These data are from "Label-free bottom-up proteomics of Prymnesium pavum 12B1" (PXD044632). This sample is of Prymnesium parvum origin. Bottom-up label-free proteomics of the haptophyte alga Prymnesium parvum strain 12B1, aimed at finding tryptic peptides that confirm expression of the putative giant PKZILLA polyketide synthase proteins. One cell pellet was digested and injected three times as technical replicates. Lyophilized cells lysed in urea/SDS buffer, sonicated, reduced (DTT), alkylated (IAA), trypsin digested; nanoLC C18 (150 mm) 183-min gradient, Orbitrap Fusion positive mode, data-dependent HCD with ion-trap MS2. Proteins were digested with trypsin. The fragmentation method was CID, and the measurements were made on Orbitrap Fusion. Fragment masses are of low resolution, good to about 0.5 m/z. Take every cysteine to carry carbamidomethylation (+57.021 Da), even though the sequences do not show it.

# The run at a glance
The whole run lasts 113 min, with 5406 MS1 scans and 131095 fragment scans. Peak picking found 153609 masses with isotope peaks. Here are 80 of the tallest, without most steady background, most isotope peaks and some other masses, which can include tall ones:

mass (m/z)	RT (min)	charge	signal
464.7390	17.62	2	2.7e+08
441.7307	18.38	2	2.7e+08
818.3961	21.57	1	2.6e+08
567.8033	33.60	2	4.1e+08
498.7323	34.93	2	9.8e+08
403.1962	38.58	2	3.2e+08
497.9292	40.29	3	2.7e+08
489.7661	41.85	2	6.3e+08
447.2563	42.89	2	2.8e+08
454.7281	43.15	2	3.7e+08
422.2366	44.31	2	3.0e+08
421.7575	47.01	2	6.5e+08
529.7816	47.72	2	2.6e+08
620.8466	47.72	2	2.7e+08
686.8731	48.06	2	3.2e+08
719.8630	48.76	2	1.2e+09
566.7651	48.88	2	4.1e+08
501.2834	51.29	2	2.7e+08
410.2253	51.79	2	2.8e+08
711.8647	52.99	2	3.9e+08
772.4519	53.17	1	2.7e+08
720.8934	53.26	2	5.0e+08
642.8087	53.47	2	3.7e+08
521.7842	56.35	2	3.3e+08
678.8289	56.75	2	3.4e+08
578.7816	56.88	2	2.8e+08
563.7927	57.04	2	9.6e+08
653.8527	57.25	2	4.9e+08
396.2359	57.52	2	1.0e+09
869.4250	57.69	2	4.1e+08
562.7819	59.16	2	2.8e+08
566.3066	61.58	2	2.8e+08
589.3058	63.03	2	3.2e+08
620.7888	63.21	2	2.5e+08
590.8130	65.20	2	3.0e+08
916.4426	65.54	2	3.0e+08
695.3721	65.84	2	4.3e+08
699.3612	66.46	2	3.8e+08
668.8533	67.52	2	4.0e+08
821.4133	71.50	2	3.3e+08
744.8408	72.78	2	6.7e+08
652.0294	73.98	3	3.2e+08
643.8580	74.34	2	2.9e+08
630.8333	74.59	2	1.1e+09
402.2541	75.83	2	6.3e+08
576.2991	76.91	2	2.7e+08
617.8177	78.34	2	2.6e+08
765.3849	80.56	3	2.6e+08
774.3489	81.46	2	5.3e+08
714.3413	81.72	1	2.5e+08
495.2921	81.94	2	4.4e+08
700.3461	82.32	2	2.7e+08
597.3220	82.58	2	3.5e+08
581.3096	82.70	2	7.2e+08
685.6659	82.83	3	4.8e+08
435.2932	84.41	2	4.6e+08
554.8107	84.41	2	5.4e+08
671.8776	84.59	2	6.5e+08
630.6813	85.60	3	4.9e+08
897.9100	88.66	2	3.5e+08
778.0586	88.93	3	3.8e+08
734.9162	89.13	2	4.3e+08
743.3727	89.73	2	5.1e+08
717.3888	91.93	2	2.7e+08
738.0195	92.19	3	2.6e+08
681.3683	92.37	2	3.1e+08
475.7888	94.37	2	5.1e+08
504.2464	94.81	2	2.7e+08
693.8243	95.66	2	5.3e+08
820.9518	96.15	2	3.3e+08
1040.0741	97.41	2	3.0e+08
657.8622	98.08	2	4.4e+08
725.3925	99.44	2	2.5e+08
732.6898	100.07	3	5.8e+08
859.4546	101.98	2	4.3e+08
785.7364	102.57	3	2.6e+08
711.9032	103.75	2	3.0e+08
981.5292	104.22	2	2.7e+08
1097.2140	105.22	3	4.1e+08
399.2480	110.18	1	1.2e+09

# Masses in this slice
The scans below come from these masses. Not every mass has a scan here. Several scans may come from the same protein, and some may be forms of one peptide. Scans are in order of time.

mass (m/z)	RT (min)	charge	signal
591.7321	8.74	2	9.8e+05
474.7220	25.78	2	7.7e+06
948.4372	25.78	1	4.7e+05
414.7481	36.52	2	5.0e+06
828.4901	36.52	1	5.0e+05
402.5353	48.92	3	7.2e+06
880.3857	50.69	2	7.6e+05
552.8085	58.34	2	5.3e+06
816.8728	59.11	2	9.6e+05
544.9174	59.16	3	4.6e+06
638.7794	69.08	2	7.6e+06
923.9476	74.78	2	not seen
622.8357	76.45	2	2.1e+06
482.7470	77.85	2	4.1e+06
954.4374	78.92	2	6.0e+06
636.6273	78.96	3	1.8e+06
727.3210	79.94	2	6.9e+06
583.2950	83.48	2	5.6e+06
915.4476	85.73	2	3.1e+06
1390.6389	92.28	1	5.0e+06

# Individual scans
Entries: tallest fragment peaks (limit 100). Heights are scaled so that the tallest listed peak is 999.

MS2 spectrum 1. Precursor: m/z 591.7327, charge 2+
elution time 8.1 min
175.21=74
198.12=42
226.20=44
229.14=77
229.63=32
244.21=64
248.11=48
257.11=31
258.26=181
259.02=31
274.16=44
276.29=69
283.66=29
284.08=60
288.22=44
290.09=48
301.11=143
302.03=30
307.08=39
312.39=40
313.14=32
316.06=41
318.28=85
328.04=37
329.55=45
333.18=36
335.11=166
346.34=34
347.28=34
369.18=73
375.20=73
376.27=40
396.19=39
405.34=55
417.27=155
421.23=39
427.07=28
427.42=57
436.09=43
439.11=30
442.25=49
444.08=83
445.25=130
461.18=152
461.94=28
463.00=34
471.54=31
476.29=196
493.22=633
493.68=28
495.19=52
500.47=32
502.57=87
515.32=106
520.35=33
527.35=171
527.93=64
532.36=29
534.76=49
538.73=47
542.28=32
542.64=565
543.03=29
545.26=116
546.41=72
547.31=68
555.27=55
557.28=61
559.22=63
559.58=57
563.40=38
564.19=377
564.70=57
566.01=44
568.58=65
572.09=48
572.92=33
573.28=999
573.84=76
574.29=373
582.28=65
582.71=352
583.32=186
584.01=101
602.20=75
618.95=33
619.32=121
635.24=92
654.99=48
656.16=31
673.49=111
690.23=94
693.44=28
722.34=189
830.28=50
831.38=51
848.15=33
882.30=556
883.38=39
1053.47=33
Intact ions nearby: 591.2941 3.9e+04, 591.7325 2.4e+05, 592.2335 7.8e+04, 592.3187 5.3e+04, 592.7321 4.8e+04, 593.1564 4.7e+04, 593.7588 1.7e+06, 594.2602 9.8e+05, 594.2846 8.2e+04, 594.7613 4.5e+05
Call: NGECSAAGTCR, probability 99%
Annotated peaks:
175.21 y1
335.11 y2
436.09 y3
493.22 y4
564.19 y5
635.24 y6
318.28 y6²⁺
722.34 y7
882.30 y8
301.11 b3
461.18 b4
619.32 b6
690.23 b7
284.08 b3-NH3
444.08 b4-NH3
602.20 b6-NH3
830.28 b9-H2O
831.38 b9-NH3
582.71 prec-H2O²⁺
883.38 y8 isotope

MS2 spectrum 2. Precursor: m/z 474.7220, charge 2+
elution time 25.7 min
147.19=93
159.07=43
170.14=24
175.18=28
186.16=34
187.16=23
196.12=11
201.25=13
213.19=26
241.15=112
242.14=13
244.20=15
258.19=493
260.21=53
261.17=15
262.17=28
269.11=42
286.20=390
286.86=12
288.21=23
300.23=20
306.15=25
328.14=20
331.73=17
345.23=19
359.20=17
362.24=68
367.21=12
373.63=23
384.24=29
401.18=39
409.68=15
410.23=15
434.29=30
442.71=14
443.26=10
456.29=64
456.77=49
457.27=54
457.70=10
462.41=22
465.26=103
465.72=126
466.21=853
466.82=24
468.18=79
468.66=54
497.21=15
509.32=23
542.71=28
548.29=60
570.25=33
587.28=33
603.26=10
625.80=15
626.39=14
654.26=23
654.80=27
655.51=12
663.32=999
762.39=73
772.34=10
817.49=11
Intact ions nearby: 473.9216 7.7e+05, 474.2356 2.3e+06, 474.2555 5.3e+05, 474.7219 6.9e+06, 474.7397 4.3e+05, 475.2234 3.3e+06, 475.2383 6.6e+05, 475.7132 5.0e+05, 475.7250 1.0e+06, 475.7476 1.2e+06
Call: WVDADGSAK, probability 99%
Annotated peaks:
147.19 y1
362.24 y4
548.29 y6
663.32 y7
762.39 y8
286.20 b2
401.18 b3
587.28 b5
288.21 y3-NH3
258.19 a2
466.21 prec-H2O²⁺

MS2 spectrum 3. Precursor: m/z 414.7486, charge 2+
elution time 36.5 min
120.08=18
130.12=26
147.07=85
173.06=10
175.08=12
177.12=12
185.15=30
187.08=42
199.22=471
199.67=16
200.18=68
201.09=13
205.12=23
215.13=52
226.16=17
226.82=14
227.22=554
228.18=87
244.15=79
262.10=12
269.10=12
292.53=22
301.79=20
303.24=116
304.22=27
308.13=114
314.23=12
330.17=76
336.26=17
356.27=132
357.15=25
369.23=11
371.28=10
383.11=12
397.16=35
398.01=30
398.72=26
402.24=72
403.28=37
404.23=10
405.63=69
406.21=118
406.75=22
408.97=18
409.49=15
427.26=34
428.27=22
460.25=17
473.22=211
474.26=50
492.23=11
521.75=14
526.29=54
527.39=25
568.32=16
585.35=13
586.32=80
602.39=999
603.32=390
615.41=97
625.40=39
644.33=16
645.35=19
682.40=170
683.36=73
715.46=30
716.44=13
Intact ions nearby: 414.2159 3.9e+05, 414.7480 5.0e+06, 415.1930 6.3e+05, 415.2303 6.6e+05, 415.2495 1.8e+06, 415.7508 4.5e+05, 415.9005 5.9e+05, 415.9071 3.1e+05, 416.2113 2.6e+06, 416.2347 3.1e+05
Call: LLEAVRQ, probability 99%
Annotated peaks:
147.07 y1
303.24 y2
402.24 y3
473.22 y4
602.39 y5
301.79 y5²⁺
715.46 y6
227.22 b2
356.27 b3
427.26 b4
526.29 b5
682.40 b6
130.12 y1-NH3
199.22 a2
357.15 b3 isotope
474.26 y4 isotope
527.39 b5 isotope
603.32 y5 isotope
683.36 b6 isotope
716.44 y6 isotope

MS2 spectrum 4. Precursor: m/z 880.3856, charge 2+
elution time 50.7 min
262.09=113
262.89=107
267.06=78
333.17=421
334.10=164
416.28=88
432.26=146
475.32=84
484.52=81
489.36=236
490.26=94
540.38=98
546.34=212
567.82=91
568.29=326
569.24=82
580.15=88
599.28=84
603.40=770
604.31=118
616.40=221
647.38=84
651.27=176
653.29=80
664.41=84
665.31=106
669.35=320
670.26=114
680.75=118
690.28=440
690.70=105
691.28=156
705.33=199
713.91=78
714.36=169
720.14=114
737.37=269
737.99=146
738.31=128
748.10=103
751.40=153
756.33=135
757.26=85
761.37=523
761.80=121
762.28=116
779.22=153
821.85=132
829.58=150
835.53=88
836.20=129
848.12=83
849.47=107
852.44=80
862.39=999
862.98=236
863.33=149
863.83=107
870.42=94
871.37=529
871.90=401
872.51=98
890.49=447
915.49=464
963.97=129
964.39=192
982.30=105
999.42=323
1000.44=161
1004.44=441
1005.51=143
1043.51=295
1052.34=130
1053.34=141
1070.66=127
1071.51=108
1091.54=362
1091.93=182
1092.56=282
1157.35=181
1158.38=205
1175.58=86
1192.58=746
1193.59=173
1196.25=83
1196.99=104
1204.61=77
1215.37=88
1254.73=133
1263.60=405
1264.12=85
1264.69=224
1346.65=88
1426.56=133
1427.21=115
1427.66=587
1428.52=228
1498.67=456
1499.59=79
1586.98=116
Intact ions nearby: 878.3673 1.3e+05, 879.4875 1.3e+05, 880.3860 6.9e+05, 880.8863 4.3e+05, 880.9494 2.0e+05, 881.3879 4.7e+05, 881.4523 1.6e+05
Call: AMMYATSNEASGGGVASR, probability 99%
Annotated peaks:
262.09 y2
333.17 y3
432.26 y4
489.36 y5
546.34 y6
603.40 y7
690.28 y8
761.37 y9
890.49 y10
1004.44 y11
1091.54 y12
1192.58 y13
1263.60 y14
1426.56 y15
713.91 y15²⁺
568.29 b5
669.35 b6
756.33 b7
870.42 b8
999.42 b9
1427.66 b15
1498.67 b16
1175.58 y13-NH3
651.27 b6-H2O
852.44 b8-H2O
982.30 b9-NH3
1053.34 b10-NH3
871.37 prec-H2O²⁺
490.26 y5 isotope
569.24 b5 isotope
604.31 y7 isotope
670.26 b6 isotope
757.26 b7 isotope
1000.44 b9 isotope
1005.51 y11 isotope
1193.59 y13 isotope
1428.52 b15 isotope
1499.59 b16 isotope

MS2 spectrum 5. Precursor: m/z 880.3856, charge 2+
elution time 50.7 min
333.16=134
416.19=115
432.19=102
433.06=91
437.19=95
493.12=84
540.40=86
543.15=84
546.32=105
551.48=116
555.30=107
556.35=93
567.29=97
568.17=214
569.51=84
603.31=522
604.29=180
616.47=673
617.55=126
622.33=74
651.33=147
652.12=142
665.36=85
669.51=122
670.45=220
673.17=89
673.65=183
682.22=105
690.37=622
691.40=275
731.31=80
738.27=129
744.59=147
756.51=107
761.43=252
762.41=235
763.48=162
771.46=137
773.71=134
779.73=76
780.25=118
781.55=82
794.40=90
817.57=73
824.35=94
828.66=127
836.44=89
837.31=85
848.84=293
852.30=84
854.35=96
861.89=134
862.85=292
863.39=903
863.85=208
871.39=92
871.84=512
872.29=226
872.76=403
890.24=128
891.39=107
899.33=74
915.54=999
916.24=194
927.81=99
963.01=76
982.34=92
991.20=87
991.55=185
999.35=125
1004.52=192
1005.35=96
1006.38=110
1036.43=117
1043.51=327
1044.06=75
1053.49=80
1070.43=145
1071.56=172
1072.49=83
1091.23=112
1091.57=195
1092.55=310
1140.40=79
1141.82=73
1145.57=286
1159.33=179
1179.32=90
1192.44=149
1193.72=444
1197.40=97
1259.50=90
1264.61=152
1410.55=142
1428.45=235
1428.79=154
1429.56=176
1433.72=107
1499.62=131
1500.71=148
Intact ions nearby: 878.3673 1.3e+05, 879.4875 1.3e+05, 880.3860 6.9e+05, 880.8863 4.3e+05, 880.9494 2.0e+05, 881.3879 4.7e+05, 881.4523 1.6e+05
The same precursor as scan 4 and at about the same time. The peaks in common include that scan's y4, y6, y7, y8, y9, y11, y12 and y13.
Call: AMMYATSNEASGGGVASR, probability 99%
Annotated peaks:
333.16 y3
432.19 y4
546.32 y6
603.31 y7
690.37 y8
761.43 y9
1004.52 y11
1091.57 y12
1192.44 y13
779.73 y16²⁺
568.17 b5
999.35 b9
1070.43 b10
651.33 b6-H2O
738.27 b7-H2O
852.30 b8-H2O
1140.40 b11-NH3
1410.55 b15-NH3
871.84 prec-H2O²⁺
604.29 y7 isotope
691.40 y8 isotope
1005.35 y11 isotope

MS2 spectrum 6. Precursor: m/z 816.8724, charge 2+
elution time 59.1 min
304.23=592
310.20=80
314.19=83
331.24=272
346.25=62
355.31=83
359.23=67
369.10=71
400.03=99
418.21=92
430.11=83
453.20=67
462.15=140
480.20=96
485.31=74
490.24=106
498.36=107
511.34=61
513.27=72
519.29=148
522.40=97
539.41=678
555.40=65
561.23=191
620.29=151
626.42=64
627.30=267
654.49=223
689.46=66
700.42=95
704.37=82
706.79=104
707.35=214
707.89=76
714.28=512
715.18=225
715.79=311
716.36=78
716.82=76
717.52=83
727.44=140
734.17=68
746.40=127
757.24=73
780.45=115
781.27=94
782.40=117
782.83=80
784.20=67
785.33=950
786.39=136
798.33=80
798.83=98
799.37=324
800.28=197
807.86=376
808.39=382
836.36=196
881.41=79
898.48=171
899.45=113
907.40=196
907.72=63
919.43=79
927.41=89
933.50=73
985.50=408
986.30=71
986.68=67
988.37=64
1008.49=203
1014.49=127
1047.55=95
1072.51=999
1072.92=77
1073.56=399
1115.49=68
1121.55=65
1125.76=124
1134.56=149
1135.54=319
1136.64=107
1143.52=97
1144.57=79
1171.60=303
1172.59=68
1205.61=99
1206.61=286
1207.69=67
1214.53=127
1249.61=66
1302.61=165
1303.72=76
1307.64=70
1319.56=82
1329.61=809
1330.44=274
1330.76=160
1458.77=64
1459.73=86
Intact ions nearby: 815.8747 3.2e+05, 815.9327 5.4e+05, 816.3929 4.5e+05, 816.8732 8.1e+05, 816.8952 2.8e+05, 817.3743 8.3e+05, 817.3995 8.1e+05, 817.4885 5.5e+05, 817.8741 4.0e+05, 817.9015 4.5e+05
Call: MAQMVSSLASHADER, probability 99%
Annotated peaks:
304.23 y2
490.24 y4
627.30 y5
714.28 y6
785.33 y7
898.48 y8
985.50 y9
1072.51 y10
1171.60 y11
1302.61 y12
715.79 y13²⁺
331.24 b3
462.15 b4
561.23 b5
919.43 b9
1143.52 b11
1214.53 b12
1329.61 b13
1458.77 b14
881.41 y8-NH3
314.19 b3-NH3
620.29 a6
1115.49 a11
807.86 prec-H2O²⁺
715.18 y6 isotope
786.39 y7 isotope
899.45 y8 isotope
986.30 y9 isotope
1144.57 b11 isotope
1172.59 y11 isotope
1303.72 y12 isotope
1330.44 b13 isotope

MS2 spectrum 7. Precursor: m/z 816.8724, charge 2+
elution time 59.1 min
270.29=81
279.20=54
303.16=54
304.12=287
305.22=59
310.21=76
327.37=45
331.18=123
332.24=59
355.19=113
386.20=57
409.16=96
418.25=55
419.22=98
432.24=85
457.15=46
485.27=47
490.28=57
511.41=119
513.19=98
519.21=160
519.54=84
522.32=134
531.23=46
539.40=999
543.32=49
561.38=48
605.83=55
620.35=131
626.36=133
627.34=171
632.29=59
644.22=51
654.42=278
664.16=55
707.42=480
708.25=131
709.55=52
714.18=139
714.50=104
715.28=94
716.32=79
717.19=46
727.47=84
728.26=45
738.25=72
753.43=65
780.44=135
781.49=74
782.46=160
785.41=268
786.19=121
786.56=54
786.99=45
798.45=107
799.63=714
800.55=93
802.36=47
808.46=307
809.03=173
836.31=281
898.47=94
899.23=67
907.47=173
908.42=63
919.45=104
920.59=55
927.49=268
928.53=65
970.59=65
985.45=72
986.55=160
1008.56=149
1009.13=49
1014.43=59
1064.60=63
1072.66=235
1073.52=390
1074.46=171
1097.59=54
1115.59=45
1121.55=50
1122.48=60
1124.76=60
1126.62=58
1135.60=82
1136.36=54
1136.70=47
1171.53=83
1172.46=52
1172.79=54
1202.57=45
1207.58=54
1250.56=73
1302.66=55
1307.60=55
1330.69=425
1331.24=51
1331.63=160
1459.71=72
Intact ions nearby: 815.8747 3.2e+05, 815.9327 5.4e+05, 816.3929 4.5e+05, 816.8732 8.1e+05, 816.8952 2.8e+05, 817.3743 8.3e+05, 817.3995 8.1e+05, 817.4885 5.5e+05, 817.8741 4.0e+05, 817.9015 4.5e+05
Same precursor as scan 6 and at about the same time. The peaks in common include scan 6's y5, y6, y7, y8, y9, y10, y11 and y12.
Call: MAQMVSSLASHADER, probability 99%
Annotated peaks:
304.12 y2
419.22 y3
490.28 y4
627.34 y5
714.18 y6
785.41 y7
898.47 y8
985.45 y9
1072.66 y10
1171.53 y11
1302.66 y12
331.18 b3
561.38 b5
919.45 b9
543.32 b5-H2O
1126.62 b11-NH3
303.16 a3
620.35 a6
1115.59 a11
920.59 b9 isotope
1172.46 y11 isotope

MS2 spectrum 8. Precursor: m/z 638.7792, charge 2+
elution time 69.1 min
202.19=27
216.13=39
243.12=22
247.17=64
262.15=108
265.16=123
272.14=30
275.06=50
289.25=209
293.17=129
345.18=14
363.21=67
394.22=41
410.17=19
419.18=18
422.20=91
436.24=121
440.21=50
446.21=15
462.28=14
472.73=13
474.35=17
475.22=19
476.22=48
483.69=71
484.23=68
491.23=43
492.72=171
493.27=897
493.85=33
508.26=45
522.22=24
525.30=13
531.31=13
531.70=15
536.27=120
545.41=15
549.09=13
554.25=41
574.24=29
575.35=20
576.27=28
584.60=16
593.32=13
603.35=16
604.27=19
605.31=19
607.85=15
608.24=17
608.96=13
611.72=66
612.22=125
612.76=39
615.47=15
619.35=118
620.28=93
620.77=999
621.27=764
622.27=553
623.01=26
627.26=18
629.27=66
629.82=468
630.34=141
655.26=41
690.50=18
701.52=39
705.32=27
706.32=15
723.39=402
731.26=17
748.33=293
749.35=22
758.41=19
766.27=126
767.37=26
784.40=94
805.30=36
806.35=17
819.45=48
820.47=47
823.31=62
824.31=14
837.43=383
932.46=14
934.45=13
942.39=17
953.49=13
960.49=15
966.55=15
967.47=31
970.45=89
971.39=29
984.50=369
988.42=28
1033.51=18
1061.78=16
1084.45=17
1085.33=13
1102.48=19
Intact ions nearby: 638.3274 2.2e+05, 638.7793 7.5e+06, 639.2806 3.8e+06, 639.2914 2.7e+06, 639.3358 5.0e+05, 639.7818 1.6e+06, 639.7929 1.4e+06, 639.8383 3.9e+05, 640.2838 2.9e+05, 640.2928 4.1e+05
Call: EYFNTEGFNR, probability 99%
Annotated peaks:
289.25 y2
436.24 y3
493.27 y4
723.39 y6
837.43 y7
984.50 y8
492.72 y8²⁺
293.17 b2
440.21 b3
554.25 b4
655.26 b5
784.40 b6
988.42 b8
272.14 y2-NH3
476.22 y4-NH3
705.32 y6-H2O
819.45 y7-H2O
967.47 y8-NH3
275.06 b2-H2O
422.20 b3-H2O
536.27 b4-H2O
766.27 b6-H2O
823.31 b7-H2O
970.45 b8-H2O
265.16 a2
629.82 prec-H2O²⁺

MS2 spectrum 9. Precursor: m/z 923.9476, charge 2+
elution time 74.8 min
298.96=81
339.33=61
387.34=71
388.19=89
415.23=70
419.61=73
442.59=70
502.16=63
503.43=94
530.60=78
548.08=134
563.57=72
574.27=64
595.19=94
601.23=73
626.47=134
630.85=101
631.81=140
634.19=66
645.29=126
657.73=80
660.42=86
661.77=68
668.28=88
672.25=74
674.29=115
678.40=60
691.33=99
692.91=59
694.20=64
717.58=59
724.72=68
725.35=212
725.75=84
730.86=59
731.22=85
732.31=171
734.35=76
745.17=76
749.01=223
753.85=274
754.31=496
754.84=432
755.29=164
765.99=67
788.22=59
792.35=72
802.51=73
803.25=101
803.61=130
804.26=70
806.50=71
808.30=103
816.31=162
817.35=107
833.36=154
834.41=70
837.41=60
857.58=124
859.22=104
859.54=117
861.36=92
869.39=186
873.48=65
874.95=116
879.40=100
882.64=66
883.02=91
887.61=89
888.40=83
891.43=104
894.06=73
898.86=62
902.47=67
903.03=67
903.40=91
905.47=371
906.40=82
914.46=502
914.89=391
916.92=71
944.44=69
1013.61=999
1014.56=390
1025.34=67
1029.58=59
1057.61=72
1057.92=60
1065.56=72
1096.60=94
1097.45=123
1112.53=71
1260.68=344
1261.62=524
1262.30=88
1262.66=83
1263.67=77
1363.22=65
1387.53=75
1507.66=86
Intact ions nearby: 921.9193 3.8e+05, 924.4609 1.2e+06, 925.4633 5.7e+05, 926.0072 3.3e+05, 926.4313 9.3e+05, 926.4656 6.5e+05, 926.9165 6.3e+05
Call: QALM[Oxidation]NCVPLASAADAAAR as its M+1 isotope, probability 99%
Annotated peaks:
388.19 y4
645.29 y7
732.31 y8
803.25 y9
1013.61 y11
1112.53 y12
859.54 y17²⁺
734.35 b6
833.36 b7
816.31 b7-NH3
1096.60 b10-H2O
1097.45 b10-NH3
902.47 a8
914.46 prec-H2O²⁺
817.35 b7-NH3 isotope
834.41 b7 isotope
1014.56 y11 isotope

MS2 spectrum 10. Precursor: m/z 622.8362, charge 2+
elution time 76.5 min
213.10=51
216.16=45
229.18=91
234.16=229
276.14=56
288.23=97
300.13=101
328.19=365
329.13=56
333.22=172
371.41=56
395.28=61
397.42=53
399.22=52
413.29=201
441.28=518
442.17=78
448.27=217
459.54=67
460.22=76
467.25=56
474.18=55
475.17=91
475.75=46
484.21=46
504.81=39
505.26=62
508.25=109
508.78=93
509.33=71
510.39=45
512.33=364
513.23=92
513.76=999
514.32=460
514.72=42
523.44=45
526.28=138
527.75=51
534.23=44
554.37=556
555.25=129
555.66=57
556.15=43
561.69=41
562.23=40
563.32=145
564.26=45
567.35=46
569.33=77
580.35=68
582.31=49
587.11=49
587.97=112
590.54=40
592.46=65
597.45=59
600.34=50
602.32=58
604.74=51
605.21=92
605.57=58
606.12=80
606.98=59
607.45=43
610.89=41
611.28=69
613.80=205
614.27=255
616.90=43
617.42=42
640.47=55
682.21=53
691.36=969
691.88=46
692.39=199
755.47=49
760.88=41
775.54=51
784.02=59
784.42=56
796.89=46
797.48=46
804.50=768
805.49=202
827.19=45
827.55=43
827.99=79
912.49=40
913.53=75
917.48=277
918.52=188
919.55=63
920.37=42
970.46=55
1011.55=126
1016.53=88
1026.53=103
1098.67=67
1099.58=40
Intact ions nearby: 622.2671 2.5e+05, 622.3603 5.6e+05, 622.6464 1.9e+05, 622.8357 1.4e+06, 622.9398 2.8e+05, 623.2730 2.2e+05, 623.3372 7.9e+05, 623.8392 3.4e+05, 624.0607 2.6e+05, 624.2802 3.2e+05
Call: LDVIIAGDDVSK, probability 99%
Annotated peaks:
234.16 y2
333.22 y3
448.27 y4
563.32 y5
691.36 y7
804.50 y8
917.48 y9
1016.53 y10
508.78 y10²⁺
229.18 b2
328.19 b3
441.28 b4
554.37 b5
797.48 b8
912.49 b9
1011.55 b10
1098.67 b11
216.16 y2-H2O
602.32 y6-H2O
607.45 b6-H2O
300.13 a3
413.29 a4
526.28 a5
597.45 a6
613.80 prec-H2O²⁺
442.17 b4 isotope
555.25 b5 isotope
564.26 y5 isotope
805.49 y8 isotope
918.52 y9 isotope
1099.58 b11 isotope

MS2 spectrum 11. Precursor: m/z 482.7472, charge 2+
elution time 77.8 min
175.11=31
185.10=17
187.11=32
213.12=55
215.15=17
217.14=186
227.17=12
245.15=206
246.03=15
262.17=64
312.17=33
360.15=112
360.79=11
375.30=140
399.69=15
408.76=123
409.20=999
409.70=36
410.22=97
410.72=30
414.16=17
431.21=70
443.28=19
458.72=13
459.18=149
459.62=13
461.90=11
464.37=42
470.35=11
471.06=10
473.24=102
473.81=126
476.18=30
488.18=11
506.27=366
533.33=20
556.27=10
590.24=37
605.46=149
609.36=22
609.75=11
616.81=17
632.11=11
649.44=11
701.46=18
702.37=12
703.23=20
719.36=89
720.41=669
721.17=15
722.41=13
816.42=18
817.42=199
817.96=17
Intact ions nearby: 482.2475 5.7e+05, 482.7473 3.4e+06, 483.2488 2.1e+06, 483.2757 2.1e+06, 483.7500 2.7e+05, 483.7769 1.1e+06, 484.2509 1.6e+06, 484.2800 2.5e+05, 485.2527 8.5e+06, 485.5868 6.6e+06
Call: FPDVMLSR, probability 99%
Annotated peaks:
175.11 y1
262.17 y2
375.30 y3
506.27 y4
605.46 y5
720.41 y6
817.42 y7
409.20 y7²⁺
245.15 b2
360.15 b3
459.18 b4
590.24 b5
217.14 a2
431.21 a4
473.81 prec-H2O²⁺

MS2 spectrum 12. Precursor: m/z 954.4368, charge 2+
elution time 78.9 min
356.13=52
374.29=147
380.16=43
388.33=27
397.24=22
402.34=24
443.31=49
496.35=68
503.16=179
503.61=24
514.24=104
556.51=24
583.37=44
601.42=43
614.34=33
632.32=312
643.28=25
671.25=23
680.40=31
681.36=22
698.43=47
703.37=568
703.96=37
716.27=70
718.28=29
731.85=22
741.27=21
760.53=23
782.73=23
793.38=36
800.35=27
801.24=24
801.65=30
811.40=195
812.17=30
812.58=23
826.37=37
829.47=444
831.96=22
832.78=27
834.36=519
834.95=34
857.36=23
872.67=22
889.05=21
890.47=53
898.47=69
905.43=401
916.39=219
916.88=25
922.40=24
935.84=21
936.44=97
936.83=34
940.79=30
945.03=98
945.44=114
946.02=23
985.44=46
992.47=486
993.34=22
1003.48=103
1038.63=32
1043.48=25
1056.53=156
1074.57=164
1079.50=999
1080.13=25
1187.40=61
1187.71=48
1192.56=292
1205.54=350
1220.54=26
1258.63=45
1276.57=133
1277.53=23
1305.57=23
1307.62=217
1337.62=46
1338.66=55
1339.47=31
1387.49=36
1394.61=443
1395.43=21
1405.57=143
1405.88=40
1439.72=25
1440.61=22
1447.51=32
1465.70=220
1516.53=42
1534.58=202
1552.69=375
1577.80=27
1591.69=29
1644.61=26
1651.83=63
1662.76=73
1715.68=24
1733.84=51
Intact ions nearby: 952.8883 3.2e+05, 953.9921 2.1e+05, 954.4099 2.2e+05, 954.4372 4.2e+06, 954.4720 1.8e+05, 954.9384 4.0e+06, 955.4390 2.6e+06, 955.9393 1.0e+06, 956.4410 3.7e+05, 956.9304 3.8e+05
Call: GAQVSASDISSAMAEEGAAR, probability 99%
Annotated peaks:
374.29 y4
503.16 y5
632.32 y6
703.37 y7
834.36 y8
905.43 y9
992.47 y10
1079.50 y11
1192.56 y12
1307.62 y13
1394.61 y14
1465.70 y15
1552.69 y16
1651.83 y17
826.37 y17²⁺
890.47 y18²⁺
443.31 b5
514.24 b6
601.42 b7
716.27 b8
829.47 b9
916.39 b10
1003.48 b11
1074.57 b12
1205.54 b13
1276.57 b14
1405.57 b15
1534.58 b16
1591.69 b17
1662.76 b18
1733.84 b19
614.34 y6-H2O
496.35 b6-H2O
583.37 b7-H2O
811.40 b9-H2O
898.47 b10-H2O
985.44 b11-H2O
1056.53 b12-H2O
1258.63 b14-H2O
1715.68 b19-H2O
945.44 prec-H2O²⁺
993.34 y10 isotope
1277.53 b14 isotope
1395.43 y14 isotope

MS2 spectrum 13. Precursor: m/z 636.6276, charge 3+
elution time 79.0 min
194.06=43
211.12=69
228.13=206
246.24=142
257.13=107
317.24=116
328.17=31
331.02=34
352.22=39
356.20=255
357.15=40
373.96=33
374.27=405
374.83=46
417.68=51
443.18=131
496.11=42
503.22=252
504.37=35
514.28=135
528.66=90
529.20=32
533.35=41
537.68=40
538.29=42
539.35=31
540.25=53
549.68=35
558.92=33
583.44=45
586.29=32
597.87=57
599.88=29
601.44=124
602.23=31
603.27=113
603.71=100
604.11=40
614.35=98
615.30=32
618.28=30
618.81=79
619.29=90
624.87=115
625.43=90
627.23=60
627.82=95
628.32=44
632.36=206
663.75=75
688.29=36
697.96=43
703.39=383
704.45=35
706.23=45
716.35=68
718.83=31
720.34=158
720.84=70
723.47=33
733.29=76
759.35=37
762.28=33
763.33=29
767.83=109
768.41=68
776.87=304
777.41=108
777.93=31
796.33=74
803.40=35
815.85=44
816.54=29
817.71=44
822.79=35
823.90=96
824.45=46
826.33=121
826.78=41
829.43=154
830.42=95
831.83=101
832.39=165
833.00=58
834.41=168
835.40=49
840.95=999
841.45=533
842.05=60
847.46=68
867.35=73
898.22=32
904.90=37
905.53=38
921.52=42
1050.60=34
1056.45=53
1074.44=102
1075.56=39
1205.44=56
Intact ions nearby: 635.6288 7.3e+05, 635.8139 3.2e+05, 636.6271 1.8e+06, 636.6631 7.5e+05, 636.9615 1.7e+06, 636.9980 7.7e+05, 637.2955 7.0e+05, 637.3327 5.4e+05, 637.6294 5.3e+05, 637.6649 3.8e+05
The same neutral mass as scan 12, at another charge and at about the same time. Recurring here: that scan's b12, y4, y5, y6, y7, y8, y9 and y17²⁺.
Call: GAQVSASDISSAMAEEGAAR, probability 99%
Annotated peaks:
246.24 y2
317.24 y3
374.27 y4
503.22 y5
632.36 y6
703.39 y7
834.41 y8
905.53 y9
540.25 y11²⁺
697.96 y14²⁺
776.87 y16²⁺
826.33 y17²⁺
257.13 b3
356.20 b4
443.18 b5
514.28 b6
601.44 b7
716.35 b8
829.43 b9
1074.44 b12
603.27 b13²⁺
796.33 b17²⁺
831.83 b18²⁺
228.13 y2-H2O
614.35 y6-H2O
767.83 b16²⁺ or y16-H2O²⁺
357.15 b4 isotope
504.37 y5 isotope
704.45 y7 isotope
830.42 b9 isotope
835.40 y8 isotope
1075.56 b12 isotope

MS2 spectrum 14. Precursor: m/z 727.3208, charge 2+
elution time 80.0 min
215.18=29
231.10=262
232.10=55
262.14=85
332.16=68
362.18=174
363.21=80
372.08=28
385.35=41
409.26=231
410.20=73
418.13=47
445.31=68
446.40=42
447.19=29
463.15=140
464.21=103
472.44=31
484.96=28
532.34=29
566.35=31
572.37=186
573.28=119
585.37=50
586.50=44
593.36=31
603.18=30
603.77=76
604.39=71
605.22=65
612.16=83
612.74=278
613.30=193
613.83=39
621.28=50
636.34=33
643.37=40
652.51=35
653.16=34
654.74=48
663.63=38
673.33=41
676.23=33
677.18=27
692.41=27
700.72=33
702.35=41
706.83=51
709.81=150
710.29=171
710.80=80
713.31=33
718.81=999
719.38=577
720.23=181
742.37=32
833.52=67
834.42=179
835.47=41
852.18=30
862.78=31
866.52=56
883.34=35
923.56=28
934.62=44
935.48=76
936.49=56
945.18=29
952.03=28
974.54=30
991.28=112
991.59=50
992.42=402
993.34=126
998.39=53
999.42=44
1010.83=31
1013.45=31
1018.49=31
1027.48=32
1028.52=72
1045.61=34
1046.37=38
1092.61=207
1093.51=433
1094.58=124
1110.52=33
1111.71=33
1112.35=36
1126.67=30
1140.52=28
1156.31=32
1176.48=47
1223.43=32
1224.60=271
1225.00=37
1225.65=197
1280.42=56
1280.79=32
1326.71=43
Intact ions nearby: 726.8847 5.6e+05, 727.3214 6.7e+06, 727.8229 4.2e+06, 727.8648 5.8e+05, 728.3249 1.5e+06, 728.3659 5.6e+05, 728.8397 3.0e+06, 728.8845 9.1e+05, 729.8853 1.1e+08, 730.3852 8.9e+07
Call: TEMTGTNFYFSR, probability 99%
Annotated peaks:
262.14 y2
409.26 y3
572.37 y4
719.38 y5
1092.61 y9
612.74 y10²⁺
231.10 b2
362.18 b3
463.15 b4
621.28 b6
702.35 y5-NH3
974.54 y8-NH3
1027.48 b9-H2O
1028.52 b9-NH3
718.81 prec-H2O²⁺
410.20 y3 isotope
720.23 y5 isotope

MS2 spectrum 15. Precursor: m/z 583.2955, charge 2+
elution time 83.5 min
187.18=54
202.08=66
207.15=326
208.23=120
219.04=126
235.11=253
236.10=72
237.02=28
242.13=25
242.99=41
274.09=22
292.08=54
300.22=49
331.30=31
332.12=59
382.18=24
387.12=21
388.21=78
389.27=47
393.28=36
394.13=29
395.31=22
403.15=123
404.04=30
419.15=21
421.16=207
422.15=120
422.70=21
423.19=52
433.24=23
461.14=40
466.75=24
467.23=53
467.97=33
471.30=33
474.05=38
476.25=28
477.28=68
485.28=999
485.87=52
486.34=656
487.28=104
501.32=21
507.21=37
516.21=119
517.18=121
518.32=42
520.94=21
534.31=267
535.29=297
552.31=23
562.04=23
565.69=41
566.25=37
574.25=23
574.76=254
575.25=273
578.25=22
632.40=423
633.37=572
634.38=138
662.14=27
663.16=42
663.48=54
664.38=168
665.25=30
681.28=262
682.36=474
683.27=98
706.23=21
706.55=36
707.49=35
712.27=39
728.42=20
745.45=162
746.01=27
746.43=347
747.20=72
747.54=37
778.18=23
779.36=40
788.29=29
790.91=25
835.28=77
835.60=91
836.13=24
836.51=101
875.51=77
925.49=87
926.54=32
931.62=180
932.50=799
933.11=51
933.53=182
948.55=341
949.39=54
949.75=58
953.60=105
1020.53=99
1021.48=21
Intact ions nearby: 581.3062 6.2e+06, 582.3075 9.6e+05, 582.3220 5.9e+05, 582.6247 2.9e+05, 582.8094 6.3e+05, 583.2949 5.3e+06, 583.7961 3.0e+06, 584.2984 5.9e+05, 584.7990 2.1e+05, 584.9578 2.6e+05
Call: SFGELFPGPSK, probability 99%
Annotated peaks:
331.30 y3
388.21 y4
485.28 y5
632.40 y6
745.45 y7
931.62 y9
235.11 b2
292.08 b3
421.16 b4
534.31 b5
681.28 b6
932.50 b9
728.42 y7-NH3
274.09 b3-H2O
403.15 b4-H2O
516.21 b5-H2O
207.15 a2
393.28 a4
404.04 b4-H2O isotope

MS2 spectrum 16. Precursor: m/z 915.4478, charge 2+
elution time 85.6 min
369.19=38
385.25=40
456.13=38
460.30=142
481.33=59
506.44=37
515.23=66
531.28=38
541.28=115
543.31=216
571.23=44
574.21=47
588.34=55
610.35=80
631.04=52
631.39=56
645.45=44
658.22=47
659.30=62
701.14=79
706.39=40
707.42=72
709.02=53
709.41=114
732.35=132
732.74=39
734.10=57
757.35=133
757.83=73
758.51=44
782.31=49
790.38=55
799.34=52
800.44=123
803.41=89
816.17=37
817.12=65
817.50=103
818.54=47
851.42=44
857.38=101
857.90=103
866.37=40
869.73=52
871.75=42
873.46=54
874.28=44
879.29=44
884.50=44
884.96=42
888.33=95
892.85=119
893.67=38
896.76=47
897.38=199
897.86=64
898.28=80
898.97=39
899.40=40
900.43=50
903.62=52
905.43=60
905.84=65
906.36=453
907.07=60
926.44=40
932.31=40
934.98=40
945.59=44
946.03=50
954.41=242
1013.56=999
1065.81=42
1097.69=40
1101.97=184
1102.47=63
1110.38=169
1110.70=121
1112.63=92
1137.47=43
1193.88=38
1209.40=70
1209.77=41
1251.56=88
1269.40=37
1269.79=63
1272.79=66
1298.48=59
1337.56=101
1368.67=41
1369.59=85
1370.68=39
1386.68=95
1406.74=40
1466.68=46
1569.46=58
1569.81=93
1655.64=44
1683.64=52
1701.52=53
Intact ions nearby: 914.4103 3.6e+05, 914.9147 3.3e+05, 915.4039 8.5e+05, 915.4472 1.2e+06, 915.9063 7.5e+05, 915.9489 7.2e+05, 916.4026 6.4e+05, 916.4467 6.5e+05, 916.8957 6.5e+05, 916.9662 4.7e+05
Call: QALMNCVPLASAADAAAR, probability 99%
Annotated peaks:
645.45 y7
732.35 y8
803.41 y9
1013.56 y11
1112.63 y12
1272.79 y13
1386.68 y14
851.42 y17²⁺
817.50 b7
1368.67 y14-H2O
1369.59 y14-NH3
541.28 b5-NH3
799.34 b7-H2O
800.44 b7-NH3
897.38 b8-NH3
906.36 prec-H2O²⁺
818.54 b7 isotope
1370.68 y14-NH3 isotope

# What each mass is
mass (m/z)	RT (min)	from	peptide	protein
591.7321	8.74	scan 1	NGECSAAGTCR	Peptidase C1A papain C-terminal domain-containing protein (A0AB34JMH1)
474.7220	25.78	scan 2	WVDADGSAK	Magnesium-protoporphyrin IX methyltransferase C-terminal domain-containing protein (A0AB34J4K5)
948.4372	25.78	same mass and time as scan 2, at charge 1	WVDADGSAK	Magnesium-protoporphyrin IX methyltransferase C-terminal domain-containing protein (A0AB34J4K5)
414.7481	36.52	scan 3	LLEAVRQ	Magnesium-protoporphyrin IX methyltransferase C-terminal domain-containing protein (A0AB34J4K5)
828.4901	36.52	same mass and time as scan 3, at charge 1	LLEAVRQ	Magnesium-protoporphyrin IX methyltransferase C-terminal domain-containing protein (A0AB34J4K5)
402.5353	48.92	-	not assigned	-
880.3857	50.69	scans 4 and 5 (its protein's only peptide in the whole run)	AMMYATSNEASGGGVASR	ADP-ribosylation factor-like protein 6-interacting protein 4 (A0AB34K3A0) (rests on one peptide)
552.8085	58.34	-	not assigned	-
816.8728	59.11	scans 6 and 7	MAQMVSSLASHADER	Magnesium-protoporphyrin IX methyltransferase C-terminal domain-containing protein (A0AB34J4K5)
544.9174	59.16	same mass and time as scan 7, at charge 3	MAQMVSSLASHADER	Magnesium-protoporphyrin IX methyltransferase C-terminal domain-containing protein (A0AB34J4K5)
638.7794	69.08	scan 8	EYFNTEGFNR	Magnesium-protoporphyrin IX methyltransferase C-terminal domain-containing protein (A0AB34J4K5)
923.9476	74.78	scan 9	QALM[Oxidation]NCVPLASAADAAAR as its M+1 isotope	Peptidase C1A papain C-terminal domain-containing protein (A0AB34JMH1)
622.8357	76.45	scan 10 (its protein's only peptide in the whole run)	LDVIIAGDDVSK	Riboflavin kinase (A0AB34K7D9) (rests on one peptide)
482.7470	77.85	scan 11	FPDVMLSR	Peptidase C1A papain C-terminal domain-containing protein (A0AB34JMH1)
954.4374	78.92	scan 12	GAQVSASDISSAMAEEGAAR	Magnesium-protoporphyrin IX methyltransferase C-terminal domain-containing protein (A0AB34J4K5)
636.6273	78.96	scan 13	GAQVSASDISSAMAEEGAAR	Magnesium-protoporphyrin IX methyltransferase C-terminal domain-containing protein (A0AB34J4K5)
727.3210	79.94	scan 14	TEMTGTNFYFSR	Magnesium-protoporphyrin IX methyltransferase C-terminal domain-containing protein (A0AB34J4K5)
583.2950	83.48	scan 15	SFGELFPGPSK	Magnesium-protoporphyrin IX methyltransferase C-terminal domain-containing protein (A0AB34J4K5)
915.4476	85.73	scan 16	QALMNCVPLASAADAAAR	Peptidase C1A papain C-terminal domain-containing protein (A0AB34JMH1)
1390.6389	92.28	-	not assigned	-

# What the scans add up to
- Scans 1, 9, 11 and 16: 3 peptides of Peptidase C1A papain C-terminal domain-containing protein (AB1Y20_021769, A0AB34JMH1). These scans cover residues 102-127 and 169-179 of its 438 residues.
- Scans 2, 3, 6, 7, 8, 12, 13, 14 and 15: 7 peptides of Magnesium-protoporphyrin IX methyltransferase C-terminal domain-containing protein (AB1Y20_005546, A0AB34J4K5). These scans cover residues 58-67, 99-107, 130-149, 189-203, 220-230 and 256-274 of its 274 residues.